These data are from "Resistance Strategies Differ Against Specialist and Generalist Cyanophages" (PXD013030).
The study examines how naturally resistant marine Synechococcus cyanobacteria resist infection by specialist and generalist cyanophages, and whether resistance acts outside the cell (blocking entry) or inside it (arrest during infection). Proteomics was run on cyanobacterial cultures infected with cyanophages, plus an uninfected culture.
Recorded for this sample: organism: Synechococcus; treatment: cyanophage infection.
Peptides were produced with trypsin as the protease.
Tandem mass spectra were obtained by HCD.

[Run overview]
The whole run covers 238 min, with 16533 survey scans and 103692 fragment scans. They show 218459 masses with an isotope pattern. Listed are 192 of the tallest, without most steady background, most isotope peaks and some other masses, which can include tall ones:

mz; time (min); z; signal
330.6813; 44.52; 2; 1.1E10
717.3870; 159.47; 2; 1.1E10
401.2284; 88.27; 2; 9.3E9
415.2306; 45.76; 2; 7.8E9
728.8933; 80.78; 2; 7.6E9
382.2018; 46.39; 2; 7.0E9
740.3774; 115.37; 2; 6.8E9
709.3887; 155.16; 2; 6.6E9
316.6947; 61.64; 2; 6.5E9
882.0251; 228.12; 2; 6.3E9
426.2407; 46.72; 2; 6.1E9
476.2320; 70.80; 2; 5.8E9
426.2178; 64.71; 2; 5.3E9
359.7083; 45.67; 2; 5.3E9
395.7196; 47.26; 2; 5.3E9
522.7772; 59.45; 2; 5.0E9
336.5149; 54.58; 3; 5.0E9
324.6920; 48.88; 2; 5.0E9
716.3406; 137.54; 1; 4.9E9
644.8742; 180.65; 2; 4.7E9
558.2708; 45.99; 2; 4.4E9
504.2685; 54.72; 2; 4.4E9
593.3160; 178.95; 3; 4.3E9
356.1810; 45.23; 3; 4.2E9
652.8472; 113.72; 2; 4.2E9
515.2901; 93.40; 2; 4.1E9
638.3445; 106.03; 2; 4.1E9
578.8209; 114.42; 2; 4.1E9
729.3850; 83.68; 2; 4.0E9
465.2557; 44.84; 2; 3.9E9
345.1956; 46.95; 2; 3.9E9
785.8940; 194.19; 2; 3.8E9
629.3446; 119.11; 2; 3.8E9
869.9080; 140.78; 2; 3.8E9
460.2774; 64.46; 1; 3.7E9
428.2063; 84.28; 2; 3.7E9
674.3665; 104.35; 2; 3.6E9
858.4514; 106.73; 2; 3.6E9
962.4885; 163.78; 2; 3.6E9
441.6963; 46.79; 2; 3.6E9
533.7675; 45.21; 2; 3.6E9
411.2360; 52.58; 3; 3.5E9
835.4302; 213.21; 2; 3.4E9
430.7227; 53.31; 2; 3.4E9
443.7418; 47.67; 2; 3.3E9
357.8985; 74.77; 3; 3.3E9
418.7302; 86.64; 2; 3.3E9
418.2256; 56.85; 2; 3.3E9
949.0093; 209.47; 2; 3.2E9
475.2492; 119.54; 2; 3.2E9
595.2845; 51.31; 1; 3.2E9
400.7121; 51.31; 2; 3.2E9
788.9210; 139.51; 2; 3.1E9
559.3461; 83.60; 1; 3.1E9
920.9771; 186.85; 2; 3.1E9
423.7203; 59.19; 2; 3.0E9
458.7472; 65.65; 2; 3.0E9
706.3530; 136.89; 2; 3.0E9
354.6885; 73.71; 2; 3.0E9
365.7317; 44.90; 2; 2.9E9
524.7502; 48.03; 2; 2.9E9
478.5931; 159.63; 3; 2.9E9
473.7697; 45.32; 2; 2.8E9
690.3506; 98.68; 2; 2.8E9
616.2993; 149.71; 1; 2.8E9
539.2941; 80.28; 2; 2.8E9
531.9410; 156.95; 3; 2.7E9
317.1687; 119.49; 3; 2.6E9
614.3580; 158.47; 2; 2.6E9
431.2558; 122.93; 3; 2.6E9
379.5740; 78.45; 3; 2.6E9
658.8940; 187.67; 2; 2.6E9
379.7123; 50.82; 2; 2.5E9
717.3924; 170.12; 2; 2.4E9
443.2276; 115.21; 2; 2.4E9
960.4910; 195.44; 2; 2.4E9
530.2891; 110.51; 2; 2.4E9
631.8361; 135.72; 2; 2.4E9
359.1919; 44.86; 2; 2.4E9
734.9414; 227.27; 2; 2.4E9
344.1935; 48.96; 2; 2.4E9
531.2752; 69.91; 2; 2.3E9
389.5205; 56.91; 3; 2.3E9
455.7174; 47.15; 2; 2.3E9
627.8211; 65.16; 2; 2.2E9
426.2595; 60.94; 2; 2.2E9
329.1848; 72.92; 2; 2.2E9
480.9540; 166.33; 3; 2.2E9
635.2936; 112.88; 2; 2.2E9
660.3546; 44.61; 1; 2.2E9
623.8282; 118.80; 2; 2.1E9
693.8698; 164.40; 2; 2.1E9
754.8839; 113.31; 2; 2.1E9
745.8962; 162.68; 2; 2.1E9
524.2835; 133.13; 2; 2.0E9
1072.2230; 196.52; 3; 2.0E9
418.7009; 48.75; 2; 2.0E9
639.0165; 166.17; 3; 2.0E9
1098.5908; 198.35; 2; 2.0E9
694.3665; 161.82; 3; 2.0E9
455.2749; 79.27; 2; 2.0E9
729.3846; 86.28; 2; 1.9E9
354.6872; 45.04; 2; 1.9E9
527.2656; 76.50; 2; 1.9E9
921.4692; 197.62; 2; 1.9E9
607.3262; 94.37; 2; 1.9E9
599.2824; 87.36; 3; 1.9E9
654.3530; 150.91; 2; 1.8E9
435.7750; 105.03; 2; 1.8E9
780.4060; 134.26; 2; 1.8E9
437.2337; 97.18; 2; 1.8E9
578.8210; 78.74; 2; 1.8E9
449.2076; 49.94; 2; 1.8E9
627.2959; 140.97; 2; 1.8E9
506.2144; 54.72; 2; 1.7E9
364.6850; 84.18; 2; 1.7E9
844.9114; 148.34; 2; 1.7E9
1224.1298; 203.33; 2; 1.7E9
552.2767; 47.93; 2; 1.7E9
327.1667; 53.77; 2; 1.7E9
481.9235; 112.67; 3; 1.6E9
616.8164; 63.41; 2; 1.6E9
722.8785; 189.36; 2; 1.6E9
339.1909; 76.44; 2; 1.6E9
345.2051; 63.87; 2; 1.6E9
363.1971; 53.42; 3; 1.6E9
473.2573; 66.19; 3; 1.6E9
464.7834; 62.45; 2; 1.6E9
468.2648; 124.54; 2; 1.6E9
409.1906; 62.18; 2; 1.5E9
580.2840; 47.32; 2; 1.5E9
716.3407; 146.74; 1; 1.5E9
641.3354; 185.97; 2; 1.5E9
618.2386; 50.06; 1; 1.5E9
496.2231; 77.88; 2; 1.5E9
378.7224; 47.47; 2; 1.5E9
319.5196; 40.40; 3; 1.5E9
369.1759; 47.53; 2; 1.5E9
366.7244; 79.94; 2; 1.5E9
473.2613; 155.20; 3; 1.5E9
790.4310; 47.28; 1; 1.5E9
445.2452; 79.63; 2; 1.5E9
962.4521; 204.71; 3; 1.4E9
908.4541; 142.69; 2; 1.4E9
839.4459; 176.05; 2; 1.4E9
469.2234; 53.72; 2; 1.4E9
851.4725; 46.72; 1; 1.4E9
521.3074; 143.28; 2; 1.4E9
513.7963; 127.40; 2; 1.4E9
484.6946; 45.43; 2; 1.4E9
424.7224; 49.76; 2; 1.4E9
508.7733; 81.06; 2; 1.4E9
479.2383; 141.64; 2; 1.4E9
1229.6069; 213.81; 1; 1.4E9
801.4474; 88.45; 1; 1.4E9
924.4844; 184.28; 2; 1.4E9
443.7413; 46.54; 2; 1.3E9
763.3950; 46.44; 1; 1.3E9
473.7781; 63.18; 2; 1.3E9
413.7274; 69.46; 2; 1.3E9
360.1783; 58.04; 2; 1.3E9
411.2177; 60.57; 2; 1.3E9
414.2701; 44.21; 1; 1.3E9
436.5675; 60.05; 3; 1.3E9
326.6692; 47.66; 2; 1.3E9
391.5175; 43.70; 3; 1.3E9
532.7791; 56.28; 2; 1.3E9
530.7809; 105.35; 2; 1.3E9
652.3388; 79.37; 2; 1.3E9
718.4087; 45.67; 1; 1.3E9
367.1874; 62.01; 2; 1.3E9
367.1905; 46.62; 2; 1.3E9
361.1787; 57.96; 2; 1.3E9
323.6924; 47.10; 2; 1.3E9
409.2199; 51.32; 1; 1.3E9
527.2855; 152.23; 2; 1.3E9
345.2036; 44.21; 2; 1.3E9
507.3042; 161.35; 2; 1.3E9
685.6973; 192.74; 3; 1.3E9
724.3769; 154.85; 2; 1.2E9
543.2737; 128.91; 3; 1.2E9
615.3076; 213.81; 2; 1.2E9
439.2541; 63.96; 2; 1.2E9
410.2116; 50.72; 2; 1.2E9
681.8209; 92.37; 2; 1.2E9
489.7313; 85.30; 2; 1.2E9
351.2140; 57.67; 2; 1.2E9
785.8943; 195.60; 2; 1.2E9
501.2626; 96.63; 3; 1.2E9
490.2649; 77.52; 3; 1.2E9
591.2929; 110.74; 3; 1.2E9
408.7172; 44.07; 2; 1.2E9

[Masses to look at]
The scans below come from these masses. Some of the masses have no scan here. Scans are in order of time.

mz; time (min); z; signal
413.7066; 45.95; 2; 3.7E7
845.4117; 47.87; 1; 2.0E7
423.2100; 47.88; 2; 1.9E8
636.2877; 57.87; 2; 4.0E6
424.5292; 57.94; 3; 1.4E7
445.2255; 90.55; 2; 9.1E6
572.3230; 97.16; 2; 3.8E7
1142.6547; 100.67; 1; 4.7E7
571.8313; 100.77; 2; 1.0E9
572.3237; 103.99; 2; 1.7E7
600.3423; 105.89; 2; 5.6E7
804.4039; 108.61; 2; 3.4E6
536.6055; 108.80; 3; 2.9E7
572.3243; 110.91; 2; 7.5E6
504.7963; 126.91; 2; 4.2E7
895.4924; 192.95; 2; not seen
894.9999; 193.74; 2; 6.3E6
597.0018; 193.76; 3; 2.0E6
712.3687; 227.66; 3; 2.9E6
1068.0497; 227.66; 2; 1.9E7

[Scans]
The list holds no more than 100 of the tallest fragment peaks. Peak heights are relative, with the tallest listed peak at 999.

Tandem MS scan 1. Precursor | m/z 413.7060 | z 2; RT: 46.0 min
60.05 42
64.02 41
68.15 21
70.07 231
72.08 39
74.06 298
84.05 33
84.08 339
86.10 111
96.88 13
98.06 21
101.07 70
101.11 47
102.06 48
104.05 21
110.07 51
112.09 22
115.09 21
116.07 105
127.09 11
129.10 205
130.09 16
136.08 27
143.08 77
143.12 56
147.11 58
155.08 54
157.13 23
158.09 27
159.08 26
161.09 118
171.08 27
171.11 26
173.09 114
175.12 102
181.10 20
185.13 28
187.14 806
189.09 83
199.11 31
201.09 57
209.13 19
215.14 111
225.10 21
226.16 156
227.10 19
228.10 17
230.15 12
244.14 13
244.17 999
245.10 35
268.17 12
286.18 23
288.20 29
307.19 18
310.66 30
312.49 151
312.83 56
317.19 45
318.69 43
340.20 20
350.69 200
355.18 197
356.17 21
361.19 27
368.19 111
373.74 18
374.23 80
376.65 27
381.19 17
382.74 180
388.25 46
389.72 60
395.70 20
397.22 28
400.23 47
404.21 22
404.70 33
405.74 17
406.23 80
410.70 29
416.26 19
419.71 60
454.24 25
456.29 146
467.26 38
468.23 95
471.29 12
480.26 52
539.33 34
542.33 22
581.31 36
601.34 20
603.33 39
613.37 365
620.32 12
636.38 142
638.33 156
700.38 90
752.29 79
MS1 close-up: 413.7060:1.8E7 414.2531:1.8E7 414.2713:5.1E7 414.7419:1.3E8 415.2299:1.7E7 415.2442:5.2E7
Best hit: STGTYAAR
Certainty: good
Alternative assignments: n/a
Ions assigned:
175.12,y1
317.19,y3
480.26,y4
581.31,y5
638.33,y6
189.09,b2
158.09,y1-NH3
620.32,y6-H2O
310.66,y6-H2O++
361.19,y7-H2O++
171.08,b2-H2O
228.10,b3-H2O
60.05,a1
161.09,a2
404.70,p-H2O++
74.06,imm(T)
112.09,imm(R-NH3)
136.08,imm(Y)

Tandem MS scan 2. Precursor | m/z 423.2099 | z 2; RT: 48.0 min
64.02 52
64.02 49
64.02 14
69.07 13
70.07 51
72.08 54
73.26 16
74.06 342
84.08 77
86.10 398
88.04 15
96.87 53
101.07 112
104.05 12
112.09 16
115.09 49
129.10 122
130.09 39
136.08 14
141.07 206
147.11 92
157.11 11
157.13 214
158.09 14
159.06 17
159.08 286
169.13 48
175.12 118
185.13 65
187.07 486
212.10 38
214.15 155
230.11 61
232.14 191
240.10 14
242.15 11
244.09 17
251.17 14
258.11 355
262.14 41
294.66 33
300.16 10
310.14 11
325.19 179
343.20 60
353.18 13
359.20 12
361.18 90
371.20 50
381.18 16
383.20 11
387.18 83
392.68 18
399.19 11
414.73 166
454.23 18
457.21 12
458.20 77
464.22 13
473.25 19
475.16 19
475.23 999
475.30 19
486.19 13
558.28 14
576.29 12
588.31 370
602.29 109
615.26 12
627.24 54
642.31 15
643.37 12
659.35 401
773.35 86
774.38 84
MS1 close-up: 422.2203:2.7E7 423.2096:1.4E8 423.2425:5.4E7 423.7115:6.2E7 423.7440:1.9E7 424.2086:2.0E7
Best hit: ADAINEGR
Certainty: firm
Alternative assignments: n/a
Ions assigned:
175.12,y1
232.14,y2
361.18,y3
475.23,y4
588.31,y5
294.66,y5++
659.35,y6
774.38,y7
187.07,b2
258.11,b3
157.11,y1-H2O
158.09,y1-NH3
457.21,y4-H2O
458.20,y4-NH3
240.10,b3-H2O
159.08,a2
230.11,a3
157.13,int. AI-CO
185.13,int. AI
244.09,int. NE
300.16,int. DAI
86.10,imm(L/I)
88.04,imm(D)
112.09,imm(R-NH3)

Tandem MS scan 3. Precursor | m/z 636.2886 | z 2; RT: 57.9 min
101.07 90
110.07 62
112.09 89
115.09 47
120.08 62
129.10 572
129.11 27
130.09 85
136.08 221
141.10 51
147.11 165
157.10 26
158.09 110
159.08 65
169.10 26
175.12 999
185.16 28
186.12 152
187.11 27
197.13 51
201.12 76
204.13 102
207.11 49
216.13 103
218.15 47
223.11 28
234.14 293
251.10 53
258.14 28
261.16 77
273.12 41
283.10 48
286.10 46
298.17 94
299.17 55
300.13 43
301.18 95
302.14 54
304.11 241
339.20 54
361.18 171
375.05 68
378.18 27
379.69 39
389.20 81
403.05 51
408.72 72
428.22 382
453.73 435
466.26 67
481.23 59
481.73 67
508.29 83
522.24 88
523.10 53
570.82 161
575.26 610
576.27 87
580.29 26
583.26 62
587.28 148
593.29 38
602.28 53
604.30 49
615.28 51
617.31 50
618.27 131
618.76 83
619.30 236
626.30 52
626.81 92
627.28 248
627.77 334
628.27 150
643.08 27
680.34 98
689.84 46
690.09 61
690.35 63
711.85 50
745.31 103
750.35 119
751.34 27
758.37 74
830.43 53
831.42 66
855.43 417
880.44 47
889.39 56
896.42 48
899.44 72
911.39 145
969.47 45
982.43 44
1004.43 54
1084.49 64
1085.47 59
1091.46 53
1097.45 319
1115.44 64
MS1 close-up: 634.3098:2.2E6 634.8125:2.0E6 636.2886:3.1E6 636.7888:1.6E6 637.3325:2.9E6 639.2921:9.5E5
Best hit: YSDRYPEADR
Certainty: firm
Alternative assignments: n/a
Ions assigned:
175.12,y1
361.18,y3
587.28,y5
750.35,y6
453.73,y7++
251.10,b2
522.24,b4
911.39,b7
982.43,b8
1097.45,b9
158.09,y1-NH3
273.12,y2-NH3
223.11,a2
627.28,p-H2O++
627.77,p-NH3++
112.09,imm(R-NH3)
136.08,imm(Y)

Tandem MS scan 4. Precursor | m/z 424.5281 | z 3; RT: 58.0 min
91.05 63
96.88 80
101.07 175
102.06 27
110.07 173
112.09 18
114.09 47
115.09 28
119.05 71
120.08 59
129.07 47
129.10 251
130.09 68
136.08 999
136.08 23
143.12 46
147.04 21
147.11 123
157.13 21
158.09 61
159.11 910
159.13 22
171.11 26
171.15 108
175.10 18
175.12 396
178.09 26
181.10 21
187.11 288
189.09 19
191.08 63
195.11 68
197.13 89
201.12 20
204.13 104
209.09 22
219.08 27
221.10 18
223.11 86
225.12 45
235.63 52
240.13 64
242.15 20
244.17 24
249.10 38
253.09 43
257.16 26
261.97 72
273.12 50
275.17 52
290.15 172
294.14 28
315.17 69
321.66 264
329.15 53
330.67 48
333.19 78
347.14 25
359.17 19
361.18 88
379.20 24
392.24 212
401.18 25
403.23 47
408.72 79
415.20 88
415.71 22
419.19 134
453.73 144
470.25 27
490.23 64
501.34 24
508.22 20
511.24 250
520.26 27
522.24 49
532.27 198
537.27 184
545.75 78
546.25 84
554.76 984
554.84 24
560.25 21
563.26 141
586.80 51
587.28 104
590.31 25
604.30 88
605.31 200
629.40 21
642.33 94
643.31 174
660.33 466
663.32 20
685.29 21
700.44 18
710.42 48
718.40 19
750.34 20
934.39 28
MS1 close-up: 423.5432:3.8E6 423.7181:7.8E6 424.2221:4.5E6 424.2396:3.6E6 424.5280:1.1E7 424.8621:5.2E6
The same neutral mass as scan 3, in a different charge state and at about the same time. Shared peaks include that scan's y1, y3, y5, y6 and y7++.
Best hit: YSDRYPEADR
Certainty: firm
Alternative assignments: n/a
Ions assigned:
175.12,y1
290.15,y2
361.18,y3
181.10,y3++
490.23,y4
587.28,y5
294.14,y5++
750.34,y6
453.73,y7++
511.24,y8++
554.76,y9++
685.29,b5
158.09,y1-NH3
273.12,y2-NH3
545.75,y9-H2O++
546.25,y9-NH3++
223.11,a2
359.17,int. SDR
102.06,imm(E)
112.09,imm(R-NH3)
136.08,imm(Y)

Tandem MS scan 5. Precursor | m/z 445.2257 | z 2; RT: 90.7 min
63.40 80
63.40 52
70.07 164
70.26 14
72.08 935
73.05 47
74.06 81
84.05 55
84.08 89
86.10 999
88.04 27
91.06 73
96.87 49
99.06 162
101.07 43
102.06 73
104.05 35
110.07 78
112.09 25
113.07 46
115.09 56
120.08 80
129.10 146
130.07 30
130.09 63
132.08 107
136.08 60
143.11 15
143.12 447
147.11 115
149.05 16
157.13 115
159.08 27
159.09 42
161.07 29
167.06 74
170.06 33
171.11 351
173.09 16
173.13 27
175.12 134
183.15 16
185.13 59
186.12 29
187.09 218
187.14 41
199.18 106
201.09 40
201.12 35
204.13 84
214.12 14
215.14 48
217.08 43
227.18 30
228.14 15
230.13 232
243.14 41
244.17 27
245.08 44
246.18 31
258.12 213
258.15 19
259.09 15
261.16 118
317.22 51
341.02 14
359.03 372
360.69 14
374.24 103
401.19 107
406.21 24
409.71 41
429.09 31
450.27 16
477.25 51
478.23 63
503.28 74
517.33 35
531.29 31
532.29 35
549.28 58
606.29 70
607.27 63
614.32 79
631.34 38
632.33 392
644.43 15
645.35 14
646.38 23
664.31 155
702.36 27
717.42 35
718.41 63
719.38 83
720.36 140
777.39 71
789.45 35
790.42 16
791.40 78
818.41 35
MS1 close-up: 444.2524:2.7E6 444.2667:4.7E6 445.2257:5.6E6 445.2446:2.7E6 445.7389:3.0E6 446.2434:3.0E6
Best hit: AWEEIGGK
Certainty: firm
Alternative assignments: n/a
Ions assigned:
147.11,y1
204.13,y2
261.16,y3
374.24,y4
503.28,y5
632.33,y6
818.41,y7
409.71,y7++
258.12,b2
129.10,y1-H2O
130.09,y1-NH3
186.12,y2-H2O
614.32,y6-H2O
401.19,y7-NH3++
230.13,a2
228.14,int. IGG
84.05,imm(E-H2O)
84.08,imm(K-NH3)
86.10,imm(L/I)
102.06,imm(E)
159.09,imm(W)

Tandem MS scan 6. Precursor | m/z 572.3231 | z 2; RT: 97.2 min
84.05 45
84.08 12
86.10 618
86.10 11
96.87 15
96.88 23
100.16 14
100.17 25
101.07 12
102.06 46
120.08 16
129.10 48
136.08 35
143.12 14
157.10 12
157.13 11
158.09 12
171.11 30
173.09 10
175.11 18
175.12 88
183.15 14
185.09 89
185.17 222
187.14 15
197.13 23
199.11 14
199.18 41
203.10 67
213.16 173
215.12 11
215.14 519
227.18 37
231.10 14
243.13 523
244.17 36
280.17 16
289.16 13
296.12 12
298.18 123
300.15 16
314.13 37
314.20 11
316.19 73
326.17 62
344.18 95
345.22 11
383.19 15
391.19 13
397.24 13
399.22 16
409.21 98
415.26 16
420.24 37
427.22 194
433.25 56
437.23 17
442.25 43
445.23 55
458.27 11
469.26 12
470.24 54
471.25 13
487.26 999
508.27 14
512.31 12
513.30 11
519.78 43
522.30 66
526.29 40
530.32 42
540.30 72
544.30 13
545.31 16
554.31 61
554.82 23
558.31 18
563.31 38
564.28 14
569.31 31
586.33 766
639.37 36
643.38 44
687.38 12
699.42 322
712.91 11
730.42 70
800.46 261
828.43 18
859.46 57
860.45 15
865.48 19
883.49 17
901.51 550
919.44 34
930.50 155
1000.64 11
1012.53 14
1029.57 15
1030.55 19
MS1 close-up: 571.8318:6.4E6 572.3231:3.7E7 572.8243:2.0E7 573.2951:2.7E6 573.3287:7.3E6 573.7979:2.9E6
Best hit: LETTIVPTNR
Certainty: firm
Alternative assignments: n/a
Ions assigned:
175.12,y1
289.16,y2
487.26,y4
586.33,y5
699.42,y6
800.46,y7
901.51,y8
1030.55,y9
243.13,b2
344.18,b3
445.23,b4
558.31,b5
158.09,y1-NH3
469.26,y4-H2O
470.24,y4-NH3
569.31,y5-NH3
883.49,y8-H2O
442.25,y8-H2O++
1012.53,y9-H2O
326.17,b3-H2O
427.22,b4-H2O
540.30,b5-H2O
639.37,b6-H2O
215.14,a2
316.19,a3
530.32,a5
563.31,p-H2O++
171.11,int. PT-CO
175.11,int. TT-CO
185.09,int. TT-H2O
185.17,int. IV-CO
197.13,int. VP
199.11,int. PT
203.10,int. TT
213.16,int. IV
231.10,int. ET
280.17,int. VPT-H2O
298.18,int. VPT
314.20,int. TIV
415.26,int. TTIV
84.05,imm(E-H2O)
86.10,imm(L/I)
102.06,imm(E)

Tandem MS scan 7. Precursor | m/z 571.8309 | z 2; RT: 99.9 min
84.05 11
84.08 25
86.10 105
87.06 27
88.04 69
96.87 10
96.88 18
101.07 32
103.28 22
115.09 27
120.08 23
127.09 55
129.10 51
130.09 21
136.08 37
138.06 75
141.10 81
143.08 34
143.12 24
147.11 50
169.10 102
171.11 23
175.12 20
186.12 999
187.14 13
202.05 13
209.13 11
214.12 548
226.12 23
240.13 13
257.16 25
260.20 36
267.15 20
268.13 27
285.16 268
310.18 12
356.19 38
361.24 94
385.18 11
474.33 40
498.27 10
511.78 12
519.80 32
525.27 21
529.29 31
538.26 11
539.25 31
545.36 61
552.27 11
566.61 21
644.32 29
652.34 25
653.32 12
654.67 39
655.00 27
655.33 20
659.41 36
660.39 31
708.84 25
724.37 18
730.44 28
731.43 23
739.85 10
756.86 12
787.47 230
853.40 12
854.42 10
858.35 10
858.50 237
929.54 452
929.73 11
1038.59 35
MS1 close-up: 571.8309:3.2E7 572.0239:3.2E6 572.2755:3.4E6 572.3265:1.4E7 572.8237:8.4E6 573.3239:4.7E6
Best hit: NVAAGANAITLK
Certainty: firm
Alternative assignments: n/a
Ions assigned:
147.11,y1
260.20,y2
361.24,y3
474.33,y4
545.36,y5
659.41,y6
730.44,y7
787.47,y8
858.50,y9
929.54,y10
214.12,b2
285.16,b3
356.19,b4
129.10,y1-H2O
130.09,y1-NH3
267.15,b3-H2O
268.13,b3-NH3
87.06,a1
186.12,a2
257.16,a3
115.09,int. AA-CO
143.08,int. AA
143.12,int. VA-CO
171.11,int. VA
84.08,imm(K-NH3)
86.10,imm(L/I)

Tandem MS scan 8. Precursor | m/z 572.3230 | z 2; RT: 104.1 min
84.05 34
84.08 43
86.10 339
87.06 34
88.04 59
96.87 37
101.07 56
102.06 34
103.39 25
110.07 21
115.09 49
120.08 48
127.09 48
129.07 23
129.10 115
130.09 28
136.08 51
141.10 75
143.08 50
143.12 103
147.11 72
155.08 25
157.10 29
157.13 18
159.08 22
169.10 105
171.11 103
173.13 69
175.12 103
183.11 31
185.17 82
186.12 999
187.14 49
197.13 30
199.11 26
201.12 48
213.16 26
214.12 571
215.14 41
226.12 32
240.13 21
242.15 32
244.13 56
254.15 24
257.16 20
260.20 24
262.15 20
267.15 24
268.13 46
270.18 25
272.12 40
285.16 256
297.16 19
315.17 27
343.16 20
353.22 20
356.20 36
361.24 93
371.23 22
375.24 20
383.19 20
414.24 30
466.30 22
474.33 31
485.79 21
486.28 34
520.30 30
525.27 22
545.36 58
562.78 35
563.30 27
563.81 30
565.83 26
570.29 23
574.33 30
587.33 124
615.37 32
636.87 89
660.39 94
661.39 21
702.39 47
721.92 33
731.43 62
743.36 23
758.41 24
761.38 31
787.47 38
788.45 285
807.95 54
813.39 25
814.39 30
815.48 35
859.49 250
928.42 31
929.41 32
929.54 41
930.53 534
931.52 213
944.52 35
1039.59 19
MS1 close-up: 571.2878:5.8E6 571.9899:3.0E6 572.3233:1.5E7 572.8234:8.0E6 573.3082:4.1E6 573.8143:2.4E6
Compared with scan 7, this peptide measures about 0.98 Da heavier. Shared peaks include that scan's b2, b3, b4, y1, y2, y3, y4 and y5. Moved by the same mass: that scan's y6 to 660.39, y7 to 731.43, y8 to 788.45, y9 to 859.49, y10 to 930.53.
Best hit: NVAAGAN(deam)AITLK
Certainty: firm
Alternative assignments: n/a
Ions assigned:
147.11,y1
260.20,y2
361.24,y3
474.33,y4
545.36,y5
660.39,y6
731.43,y7
788.45,y8
859.49,y9
930.53,y10
214.12,b2
285.16,b3
356.20,b4
129.10,y1-H2O
130.09,y1-NH3
267.15,b3-H2O
268.13,b3-NH3
87.06,a1
186.12,a2
257.16,a3
563.81,p-NH3++
101.07,int. AG-CO
115.09,int. AA-CO
129.07,int. AG
143.08,int. AA
143.12,int. VA-CO
171.11,int. VA
187.14,int. IT-CO
197.13,int. IT-H2O
215.14,int. IT
242.15,int. VAA
84.08,imm(K-NH3)
86.10,imm(L/I)

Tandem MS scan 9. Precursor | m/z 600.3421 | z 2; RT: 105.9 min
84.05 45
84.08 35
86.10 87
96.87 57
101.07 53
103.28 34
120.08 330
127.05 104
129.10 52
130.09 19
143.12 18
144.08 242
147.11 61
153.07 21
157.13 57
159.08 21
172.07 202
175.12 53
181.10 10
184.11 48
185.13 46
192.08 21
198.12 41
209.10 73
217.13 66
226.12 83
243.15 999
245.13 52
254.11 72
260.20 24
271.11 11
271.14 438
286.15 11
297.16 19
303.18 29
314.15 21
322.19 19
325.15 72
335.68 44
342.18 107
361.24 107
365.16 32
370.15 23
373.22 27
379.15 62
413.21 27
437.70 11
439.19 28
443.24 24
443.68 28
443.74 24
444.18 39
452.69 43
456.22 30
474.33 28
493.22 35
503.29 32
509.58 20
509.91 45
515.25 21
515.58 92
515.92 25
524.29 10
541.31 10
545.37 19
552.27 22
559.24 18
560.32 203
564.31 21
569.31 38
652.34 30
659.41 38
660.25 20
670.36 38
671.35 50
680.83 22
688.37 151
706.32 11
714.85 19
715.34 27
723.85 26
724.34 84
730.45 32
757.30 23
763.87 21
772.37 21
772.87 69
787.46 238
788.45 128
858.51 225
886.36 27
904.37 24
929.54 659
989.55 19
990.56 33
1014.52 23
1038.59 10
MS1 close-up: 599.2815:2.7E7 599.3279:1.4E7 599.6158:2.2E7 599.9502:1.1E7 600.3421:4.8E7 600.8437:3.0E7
Relative to scan 7, this peptide measures about 57.02 Da heavier. Shared peaks include that scan's y3, y4, y5, y6, y7, y8, y9 and y10. Shifted by that mass: scan 7's b2 to 271.14, b3 to 342.18, b4 to 413.21.
Best hit: (cam)-NVAAGANAITLK
Certainty: good
Alternative assignments: n/a
Ions assigned:
147.11,y1
260.20,y2
361.24,y3
474.33,y4
545.37,y5
659.41,y6
730.45,y7
787.46,y8
858.51,y9
929.54,y10
172.07,b1
271.14,b2
342.18,b3
413.21,b4
129.10,y1-H2O
130.09,y1-NH3
254.11,b2-NH3
325.15,b3-NH3
144.08,a1
243.15,a2
157.13,int. AI-CO
185.13,int. AI
314.15,int. AGAN
84.08,imm(K-NH3)
86.10,imm(L/I)

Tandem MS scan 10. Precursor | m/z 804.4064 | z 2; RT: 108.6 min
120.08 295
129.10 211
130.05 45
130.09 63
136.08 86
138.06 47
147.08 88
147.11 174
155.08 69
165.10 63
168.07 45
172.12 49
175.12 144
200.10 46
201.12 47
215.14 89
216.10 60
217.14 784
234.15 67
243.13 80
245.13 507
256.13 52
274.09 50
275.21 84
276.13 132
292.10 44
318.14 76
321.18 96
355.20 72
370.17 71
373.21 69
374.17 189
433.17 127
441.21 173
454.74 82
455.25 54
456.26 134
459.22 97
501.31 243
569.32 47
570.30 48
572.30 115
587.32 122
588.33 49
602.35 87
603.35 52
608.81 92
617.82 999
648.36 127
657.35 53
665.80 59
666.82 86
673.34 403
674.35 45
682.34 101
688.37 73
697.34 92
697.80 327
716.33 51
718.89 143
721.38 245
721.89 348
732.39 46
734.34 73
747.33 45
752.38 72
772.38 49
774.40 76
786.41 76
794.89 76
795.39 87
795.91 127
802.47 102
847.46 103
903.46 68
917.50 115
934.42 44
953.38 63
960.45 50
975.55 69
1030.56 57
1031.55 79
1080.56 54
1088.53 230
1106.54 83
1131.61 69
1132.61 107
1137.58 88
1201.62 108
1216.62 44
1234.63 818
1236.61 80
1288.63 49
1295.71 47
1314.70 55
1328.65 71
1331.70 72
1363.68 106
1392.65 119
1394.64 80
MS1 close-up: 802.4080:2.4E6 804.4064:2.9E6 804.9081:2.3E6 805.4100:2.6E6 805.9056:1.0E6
Best hit: MIEPGYDSLTPEKK
Certainty: firm
Alternative assignments: n/a
Ions assigned:
147.11,y1
275.21,y2
501.31,y4
602.35,y5
802.47,y7
917.50,y8
1080.56,y9
1137.58,y10
1234.63,y11
617.82,y11++
1363.68,y12
682.34,y12++
245.13,b2
374.17,b3
129.10,y1-H2O
130.09,y1-NH3
1216.62,y11-H2O
608.81,y11-H2O++
673.34,y12-H2O++
217.14,a2
155.08,int. PG
201.12,int. SL
215.14,int. LT
243.13,int. IE
318.14,int. PGY
355.20,int. PEK
433.17,int. PGYD
136.08,imm(Y)

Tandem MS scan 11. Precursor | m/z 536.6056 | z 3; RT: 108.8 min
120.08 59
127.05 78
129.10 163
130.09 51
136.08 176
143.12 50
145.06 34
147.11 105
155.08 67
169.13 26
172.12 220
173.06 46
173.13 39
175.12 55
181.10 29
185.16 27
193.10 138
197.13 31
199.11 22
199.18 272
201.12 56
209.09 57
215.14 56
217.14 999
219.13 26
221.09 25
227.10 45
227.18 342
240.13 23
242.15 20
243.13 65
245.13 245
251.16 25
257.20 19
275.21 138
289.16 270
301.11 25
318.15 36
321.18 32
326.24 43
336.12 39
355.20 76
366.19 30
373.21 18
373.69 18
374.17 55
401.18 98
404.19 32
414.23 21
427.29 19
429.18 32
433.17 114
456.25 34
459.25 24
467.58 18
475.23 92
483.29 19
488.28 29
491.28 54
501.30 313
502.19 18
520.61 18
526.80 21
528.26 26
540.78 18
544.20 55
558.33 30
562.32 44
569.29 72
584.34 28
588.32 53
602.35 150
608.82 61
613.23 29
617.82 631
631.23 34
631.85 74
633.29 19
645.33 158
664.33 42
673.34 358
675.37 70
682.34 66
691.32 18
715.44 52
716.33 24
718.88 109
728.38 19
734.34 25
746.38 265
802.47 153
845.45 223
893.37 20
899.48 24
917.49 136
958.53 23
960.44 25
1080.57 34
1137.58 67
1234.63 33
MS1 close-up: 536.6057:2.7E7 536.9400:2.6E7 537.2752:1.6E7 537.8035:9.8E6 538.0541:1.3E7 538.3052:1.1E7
Same neutral mass as scan 10, at another charge and at about the same time. The peaks in common include that scan's y4, y5, y7, y8, y10, y11, y11++ and y12++.
Best hit: MIEPGYDSLTPEKK
Certainty: firm
Alternative assignments: n/a
Ions assigned:
147.11,y1
275.21,y2
501.30,y4
251.16,y4++
602.35,y5
715.44,y6
802.47,y7
917.49,y8
459.25,y8++
540.78,y9++
1137.58,y10
569.29,y10++
1234.63,y11
617.82,y11++
682.34,y12++
245.13,b2
374.17,b3
691.32,b6
893.37,b8
129.10,y1-H2O
130.09,y1-NH3
257.20,y2-H2O
483.29,y4-H2O
242.15,y4-H2O++
584.34,y5-H2O
899.48,y8-H2O
608.82,y11-H2O++
673.34,y12-H2O++
217.14,a2
155.08,int. PG
173.13,int. SL-CO
181.10,int. TP-H2O
193.10,int. GY-CO
197.13,int. LT-H2O
199.11,int. TP
201.12,int. SL
209.09,int. EP-H2O
215.14,int. LT
221.09,int. GY
227.10,int. EP
243.13,int. IE
318.15,int. PGY
336.12,int. GYD
355.20,int. PEK
433.17,int. PGYD
456.25,int. TPEK
633.29,int. PGYDSL
136.08,imm(Y)

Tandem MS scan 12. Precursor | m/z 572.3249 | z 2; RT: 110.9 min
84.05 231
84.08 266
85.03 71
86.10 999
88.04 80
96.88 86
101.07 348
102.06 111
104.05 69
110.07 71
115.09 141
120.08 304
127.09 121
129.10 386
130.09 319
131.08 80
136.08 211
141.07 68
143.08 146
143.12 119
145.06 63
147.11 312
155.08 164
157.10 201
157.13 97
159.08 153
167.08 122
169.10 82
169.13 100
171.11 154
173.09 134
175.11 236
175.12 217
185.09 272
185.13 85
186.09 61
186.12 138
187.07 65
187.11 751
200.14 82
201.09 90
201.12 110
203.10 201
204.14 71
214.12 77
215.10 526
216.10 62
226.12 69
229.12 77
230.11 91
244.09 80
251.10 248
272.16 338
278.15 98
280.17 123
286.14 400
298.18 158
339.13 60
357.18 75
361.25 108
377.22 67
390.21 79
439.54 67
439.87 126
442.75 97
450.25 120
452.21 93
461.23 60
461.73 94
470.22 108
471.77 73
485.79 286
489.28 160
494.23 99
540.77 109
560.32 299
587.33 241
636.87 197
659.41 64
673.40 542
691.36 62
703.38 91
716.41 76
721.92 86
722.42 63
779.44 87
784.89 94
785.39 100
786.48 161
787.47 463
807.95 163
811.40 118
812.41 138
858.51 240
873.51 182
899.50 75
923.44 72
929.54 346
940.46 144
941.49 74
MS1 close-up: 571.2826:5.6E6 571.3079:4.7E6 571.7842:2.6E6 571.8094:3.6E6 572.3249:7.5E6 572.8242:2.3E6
Relative to scan 7, this peptide measures about 0.99 Da heavier. Shared peaks include that scan's y1, y3, y6, y8, y9 and y10. Moved by the same mass: scan 7's b2 to 215.10, b3 to 286.14, b4 to 357.18.
Best hit: N(deam)VAAGANAITLK
Certainty: firm
Alternative assignments: n/a
Ions assigned:
147.11,y1
361.25,y3
659.41,y6
787.47,y8
858.51,y9
929.54,y10
215.10,b2
286.14,b3
357.18,b4
129.10,y1-H2O
130.09,y1-NH3
88.04,a1
187.11,a2
84.08,imm(K-NH3)
86.10,imm(L/I)

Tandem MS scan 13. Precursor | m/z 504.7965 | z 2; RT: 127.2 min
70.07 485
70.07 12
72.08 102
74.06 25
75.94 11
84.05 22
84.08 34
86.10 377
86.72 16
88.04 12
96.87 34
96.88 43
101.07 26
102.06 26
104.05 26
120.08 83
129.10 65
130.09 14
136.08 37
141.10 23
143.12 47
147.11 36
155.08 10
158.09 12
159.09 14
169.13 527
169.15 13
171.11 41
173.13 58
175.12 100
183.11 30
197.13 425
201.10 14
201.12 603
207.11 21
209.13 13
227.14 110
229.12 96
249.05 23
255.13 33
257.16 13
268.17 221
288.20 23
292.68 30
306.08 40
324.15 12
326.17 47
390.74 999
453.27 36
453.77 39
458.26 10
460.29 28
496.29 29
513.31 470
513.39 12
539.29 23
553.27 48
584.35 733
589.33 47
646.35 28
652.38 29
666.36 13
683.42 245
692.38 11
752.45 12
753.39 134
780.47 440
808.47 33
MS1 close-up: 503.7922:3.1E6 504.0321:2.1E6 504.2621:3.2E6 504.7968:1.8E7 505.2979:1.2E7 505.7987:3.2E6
Best hit: DLPVAPQLR
Certainty: firm
Alternative assignments: n/a
Ions assigned:
175.12,y1
288.20,y2
513.31,y4
257.16,y4++
584.35,y5
292.68,y5++
683.42,y6
780.47,y7
390.74,y7++
229.12,b2
326.17,b3
158.09,y1-NH3
88.04,a1
201.12,a2
496.29,p-NH3++
143.12,int. VA-CO
169.13,int. PV-CO
171.11,int. VA
197.13,int. PV
268.17,int. PVA
70.07,imm(P)
72.08,imm(V)
84.05,imm(Q-NH3)
86.10,imm(L/I)
101.07,imm(Q)

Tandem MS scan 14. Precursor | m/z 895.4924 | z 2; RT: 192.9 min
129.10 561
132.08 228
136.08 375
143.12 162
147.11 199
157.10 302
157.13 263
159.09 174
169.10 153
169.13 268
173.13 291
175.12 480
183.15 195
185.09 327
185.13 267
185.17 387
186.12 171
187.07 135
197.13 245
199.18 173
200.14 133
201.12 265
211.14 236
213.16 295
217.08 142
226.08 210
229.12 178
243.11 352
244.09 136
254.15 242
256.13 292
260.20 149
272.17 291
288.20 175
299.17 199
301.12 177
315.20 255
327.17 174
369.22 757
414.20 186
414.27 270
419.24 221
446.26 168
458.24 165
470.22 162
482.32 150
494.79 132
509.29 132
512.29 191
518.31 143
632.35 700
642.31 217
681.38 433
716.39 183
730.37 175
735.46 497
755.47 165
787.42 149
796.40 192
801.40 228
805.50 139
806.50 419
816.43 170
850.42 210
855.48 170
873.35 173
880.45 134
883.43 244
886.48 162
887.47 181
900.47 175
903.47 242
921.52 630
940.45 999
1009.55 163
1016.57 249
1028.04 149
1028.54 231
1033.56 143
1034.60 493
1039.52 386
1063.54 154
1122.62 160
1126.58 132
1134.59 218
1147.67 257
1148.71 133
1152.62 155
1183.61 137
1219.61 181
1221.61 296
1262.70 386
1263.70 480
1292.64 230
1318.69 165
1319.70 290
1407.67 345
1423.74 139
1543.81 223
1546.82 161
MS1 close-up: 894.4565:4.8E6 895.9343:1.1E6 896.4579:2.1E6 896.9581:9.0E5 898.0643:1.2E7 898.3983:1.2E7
Best hit: LGQDLDLLDAPGVLPPR at M+1
Certainty: good
Alternative assignments: n/a
Ions assigned:
175.12,y1
272.17,y2
369.22,y3
735.46,y7
806.50,y8
921.52,y9
1034.60,y10
1147.67,y11
1262.70,y12
299.17,b3
414.20,b4
642.31,b6
509.29,y10-NH3++
1134.59,b11-NH3
143.12,a2
886.48,p-NH3++
254.15,int. PGV
301.12,int. GQD
1263.70,y12 M+1

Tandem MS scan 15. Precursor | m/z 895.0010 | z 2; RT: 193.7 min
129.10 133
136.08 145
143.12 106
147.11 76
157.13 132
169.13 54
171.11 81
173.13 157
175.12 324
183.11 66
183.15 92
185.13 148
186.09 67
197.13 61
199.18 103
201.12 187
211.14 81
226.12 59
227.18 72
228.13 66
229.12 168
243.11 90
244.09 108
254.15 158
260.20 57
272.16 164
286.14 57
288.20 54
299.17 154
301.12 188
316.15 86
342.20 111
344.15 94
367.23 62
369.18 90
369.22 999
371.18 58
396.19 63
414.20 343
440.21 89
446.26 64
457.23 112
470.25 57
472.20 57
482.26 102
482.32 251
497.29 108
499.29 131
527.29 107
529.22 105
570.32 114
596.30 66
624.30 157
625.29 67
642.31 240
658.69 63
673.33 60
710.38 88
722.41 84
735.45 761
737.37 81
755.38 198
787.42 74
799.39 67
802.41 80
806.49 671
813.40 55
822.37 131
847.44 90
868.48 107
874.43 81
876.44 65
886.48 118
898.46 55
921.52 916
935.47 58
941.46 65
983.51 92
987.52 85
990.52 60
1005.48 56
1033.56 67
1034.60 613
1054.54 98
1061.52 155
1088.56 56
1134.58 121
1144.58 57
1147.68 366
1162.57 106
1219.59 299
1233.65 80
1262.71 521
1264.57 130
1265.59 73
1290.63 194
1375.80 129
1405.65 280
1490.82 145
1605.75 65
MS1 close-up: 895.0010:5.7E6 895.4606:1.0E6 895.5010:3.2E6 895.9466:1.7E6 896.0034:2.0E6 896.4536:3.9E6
Best hit: LGQDLDLLDAPGVLPPR
Certainty: firm
Alternative assignments: n/a
Ions assigned:
175.12,y1
369.22,y3
735.45,y7
806.49,y8
921.52,y9
1034.60,y10
1147.68,y11
1262.71,y12
1375.80,y13
1490.82,y14
171.11,b2
299.17,b3
414.20,b4
527.29,b5
642.31,b6
868.48,b8
983.51,b9
1054.54,b10
396.19,b4-H2O
624.30,b6-H2O
625.29,b6-NH3
143.12,a2
499.29,a5
886.48,p-NH3++
183.15,int. LP-CO
186.09,int. GQ
199.18,int. LL-CO
201.12,int. DL-CO
211.14,int. LP
226.12,int. APG
227.18,int. LL
229.12,int. DL
244.09,int. QD
254.15,int. PGV
301.12,int. GQD
342.20,int. LDL
344.15,int. DLD
367.23,int. PGVL
457.23,int. DLDL

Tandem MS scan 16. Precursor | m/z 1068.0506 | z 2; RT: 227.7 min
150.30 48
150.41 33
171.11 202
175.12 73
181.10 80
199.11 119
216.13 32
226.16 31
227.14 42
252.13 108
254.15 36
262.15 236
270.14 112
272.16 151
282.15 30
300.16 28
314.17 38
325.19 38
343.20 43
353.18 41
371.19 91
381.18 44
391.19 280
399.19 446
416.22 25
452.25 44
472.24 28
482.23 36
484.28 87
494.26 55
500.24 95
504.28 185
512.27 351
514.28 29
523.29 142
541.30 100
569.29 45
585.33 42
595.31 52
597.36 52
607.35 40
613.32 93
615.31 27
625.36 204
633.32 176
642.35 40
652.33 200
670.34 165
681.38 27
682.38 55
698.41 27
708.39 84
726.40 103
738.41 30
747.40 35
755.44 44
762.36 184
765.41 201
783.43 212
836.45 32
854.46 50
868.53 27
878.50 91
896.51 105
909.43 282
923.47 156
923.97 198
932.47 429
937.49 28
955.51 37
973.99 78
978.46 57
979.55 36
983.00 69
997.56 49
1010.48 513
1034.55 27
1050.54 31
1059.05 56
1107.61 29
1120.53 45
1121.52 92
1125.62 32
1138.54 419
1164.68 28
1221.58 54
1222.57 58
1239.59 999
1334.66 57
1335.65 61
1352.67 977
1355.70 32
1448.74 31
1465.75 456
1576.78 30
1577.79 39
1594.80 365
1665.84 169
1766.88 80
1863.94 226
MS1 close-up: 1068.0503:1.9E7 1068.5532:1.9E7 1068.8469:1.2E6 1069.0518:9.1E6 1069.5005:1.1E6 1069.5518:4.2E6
Best hit: GLTPTAEILTQTFEEIESR
Certainty: firm
Alternative assignments: n/a
Ions assigned:
175.12,y1
262.15,y2
391.19,y3
504.28,y4
633.32,y5
762.36,y6
909.43,y7
1010.48,y8
1138.54,y9
1239.59,y10
1352.67,y11
1465.75,y12
1594.80,y13
1665.84,y14
1766.88,y15
1863.94,y16
932.47,y16++
983.00,y17++
171.11,b2
272.16,b3
541.30,b6
670.34,b7
783.43,b8
896.51,b9
997.56,b10
1125.62,b11
615.31,y5-H2O
1120.53,y9-H2O
1121.52,y9-NH3
1221.58,y10-H2O
1222.57,y10-NH3
1334.66,y11-H2O
1335.65,y11-NH3
1448.74,y12-NH3
1576.78,y13-H2O
923.47,y16-H2O++
923.97,y16-NH3++
973.99,y17-H2O++
254.15,b3-H2O
452.25,b5-H2O
523.29,b6-H2O
652.33,b7-H2O
765.41,b8-H2O
878.50,b9-H2O
979.55,b10-H2O
1107.61,b11-H2O
642.35,a7
755.44,a8
1059.05,p-H2O++
181.10,int. TP-H2O
199.11,int. TP
252.13,int. PTA-H2O
270.14,int. PTA
282.15,int. TPT-H2O
300.16,int. TPT
314.17,int. AEI
325.19,int. LTQ-H2O
343.20,int. LTQ
371.19,int. TPTA
399.19,int. PTAE
512.27,int. PTAEI
625.36,int. PTAEIL
1577.79,y13-H2O M+1

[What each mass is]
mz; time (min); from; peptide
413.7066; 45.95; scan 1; STGTYAAR
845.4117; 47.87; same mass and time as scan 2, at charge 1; ADAINEGR
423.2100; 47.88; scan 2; ADAINEGR
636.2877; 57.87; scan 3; YSDRYPEADR
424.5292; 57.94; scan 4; YSDRYPEADR
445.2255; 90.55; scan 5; AWEEIGGK
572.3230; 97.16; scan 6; LETTIVPTNR
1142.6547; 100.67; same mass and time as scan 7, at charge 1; NVAAGANAITLK
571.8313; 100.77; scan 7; NVAAGANAITLK
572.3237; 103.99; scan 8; NVAAGAN(deam)AITLK
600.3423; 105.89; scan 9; (cam)-NVAAGANAITLK
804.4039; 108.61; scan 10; MIEPGYDSLTPEKK
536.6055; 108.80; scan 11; MIEPGYDSLTPEKK
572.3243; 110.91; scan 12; N(deam)VAAGANAITLK
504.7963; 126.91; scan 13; DLPVAPQLR
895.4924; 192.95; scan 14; LGQDLDLLDAPGVLPPR at M+1
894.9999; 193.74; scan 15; LGQDLDLLDAPGVLPPR
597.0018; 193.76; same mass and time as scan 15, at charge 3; LGQDLDLLDAPGVLPPR
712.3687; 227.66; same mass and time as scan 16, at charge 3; GLTPTAEILTQTFEEIESR
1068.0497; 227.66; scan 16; GLTPTAEILTQTFEEIESR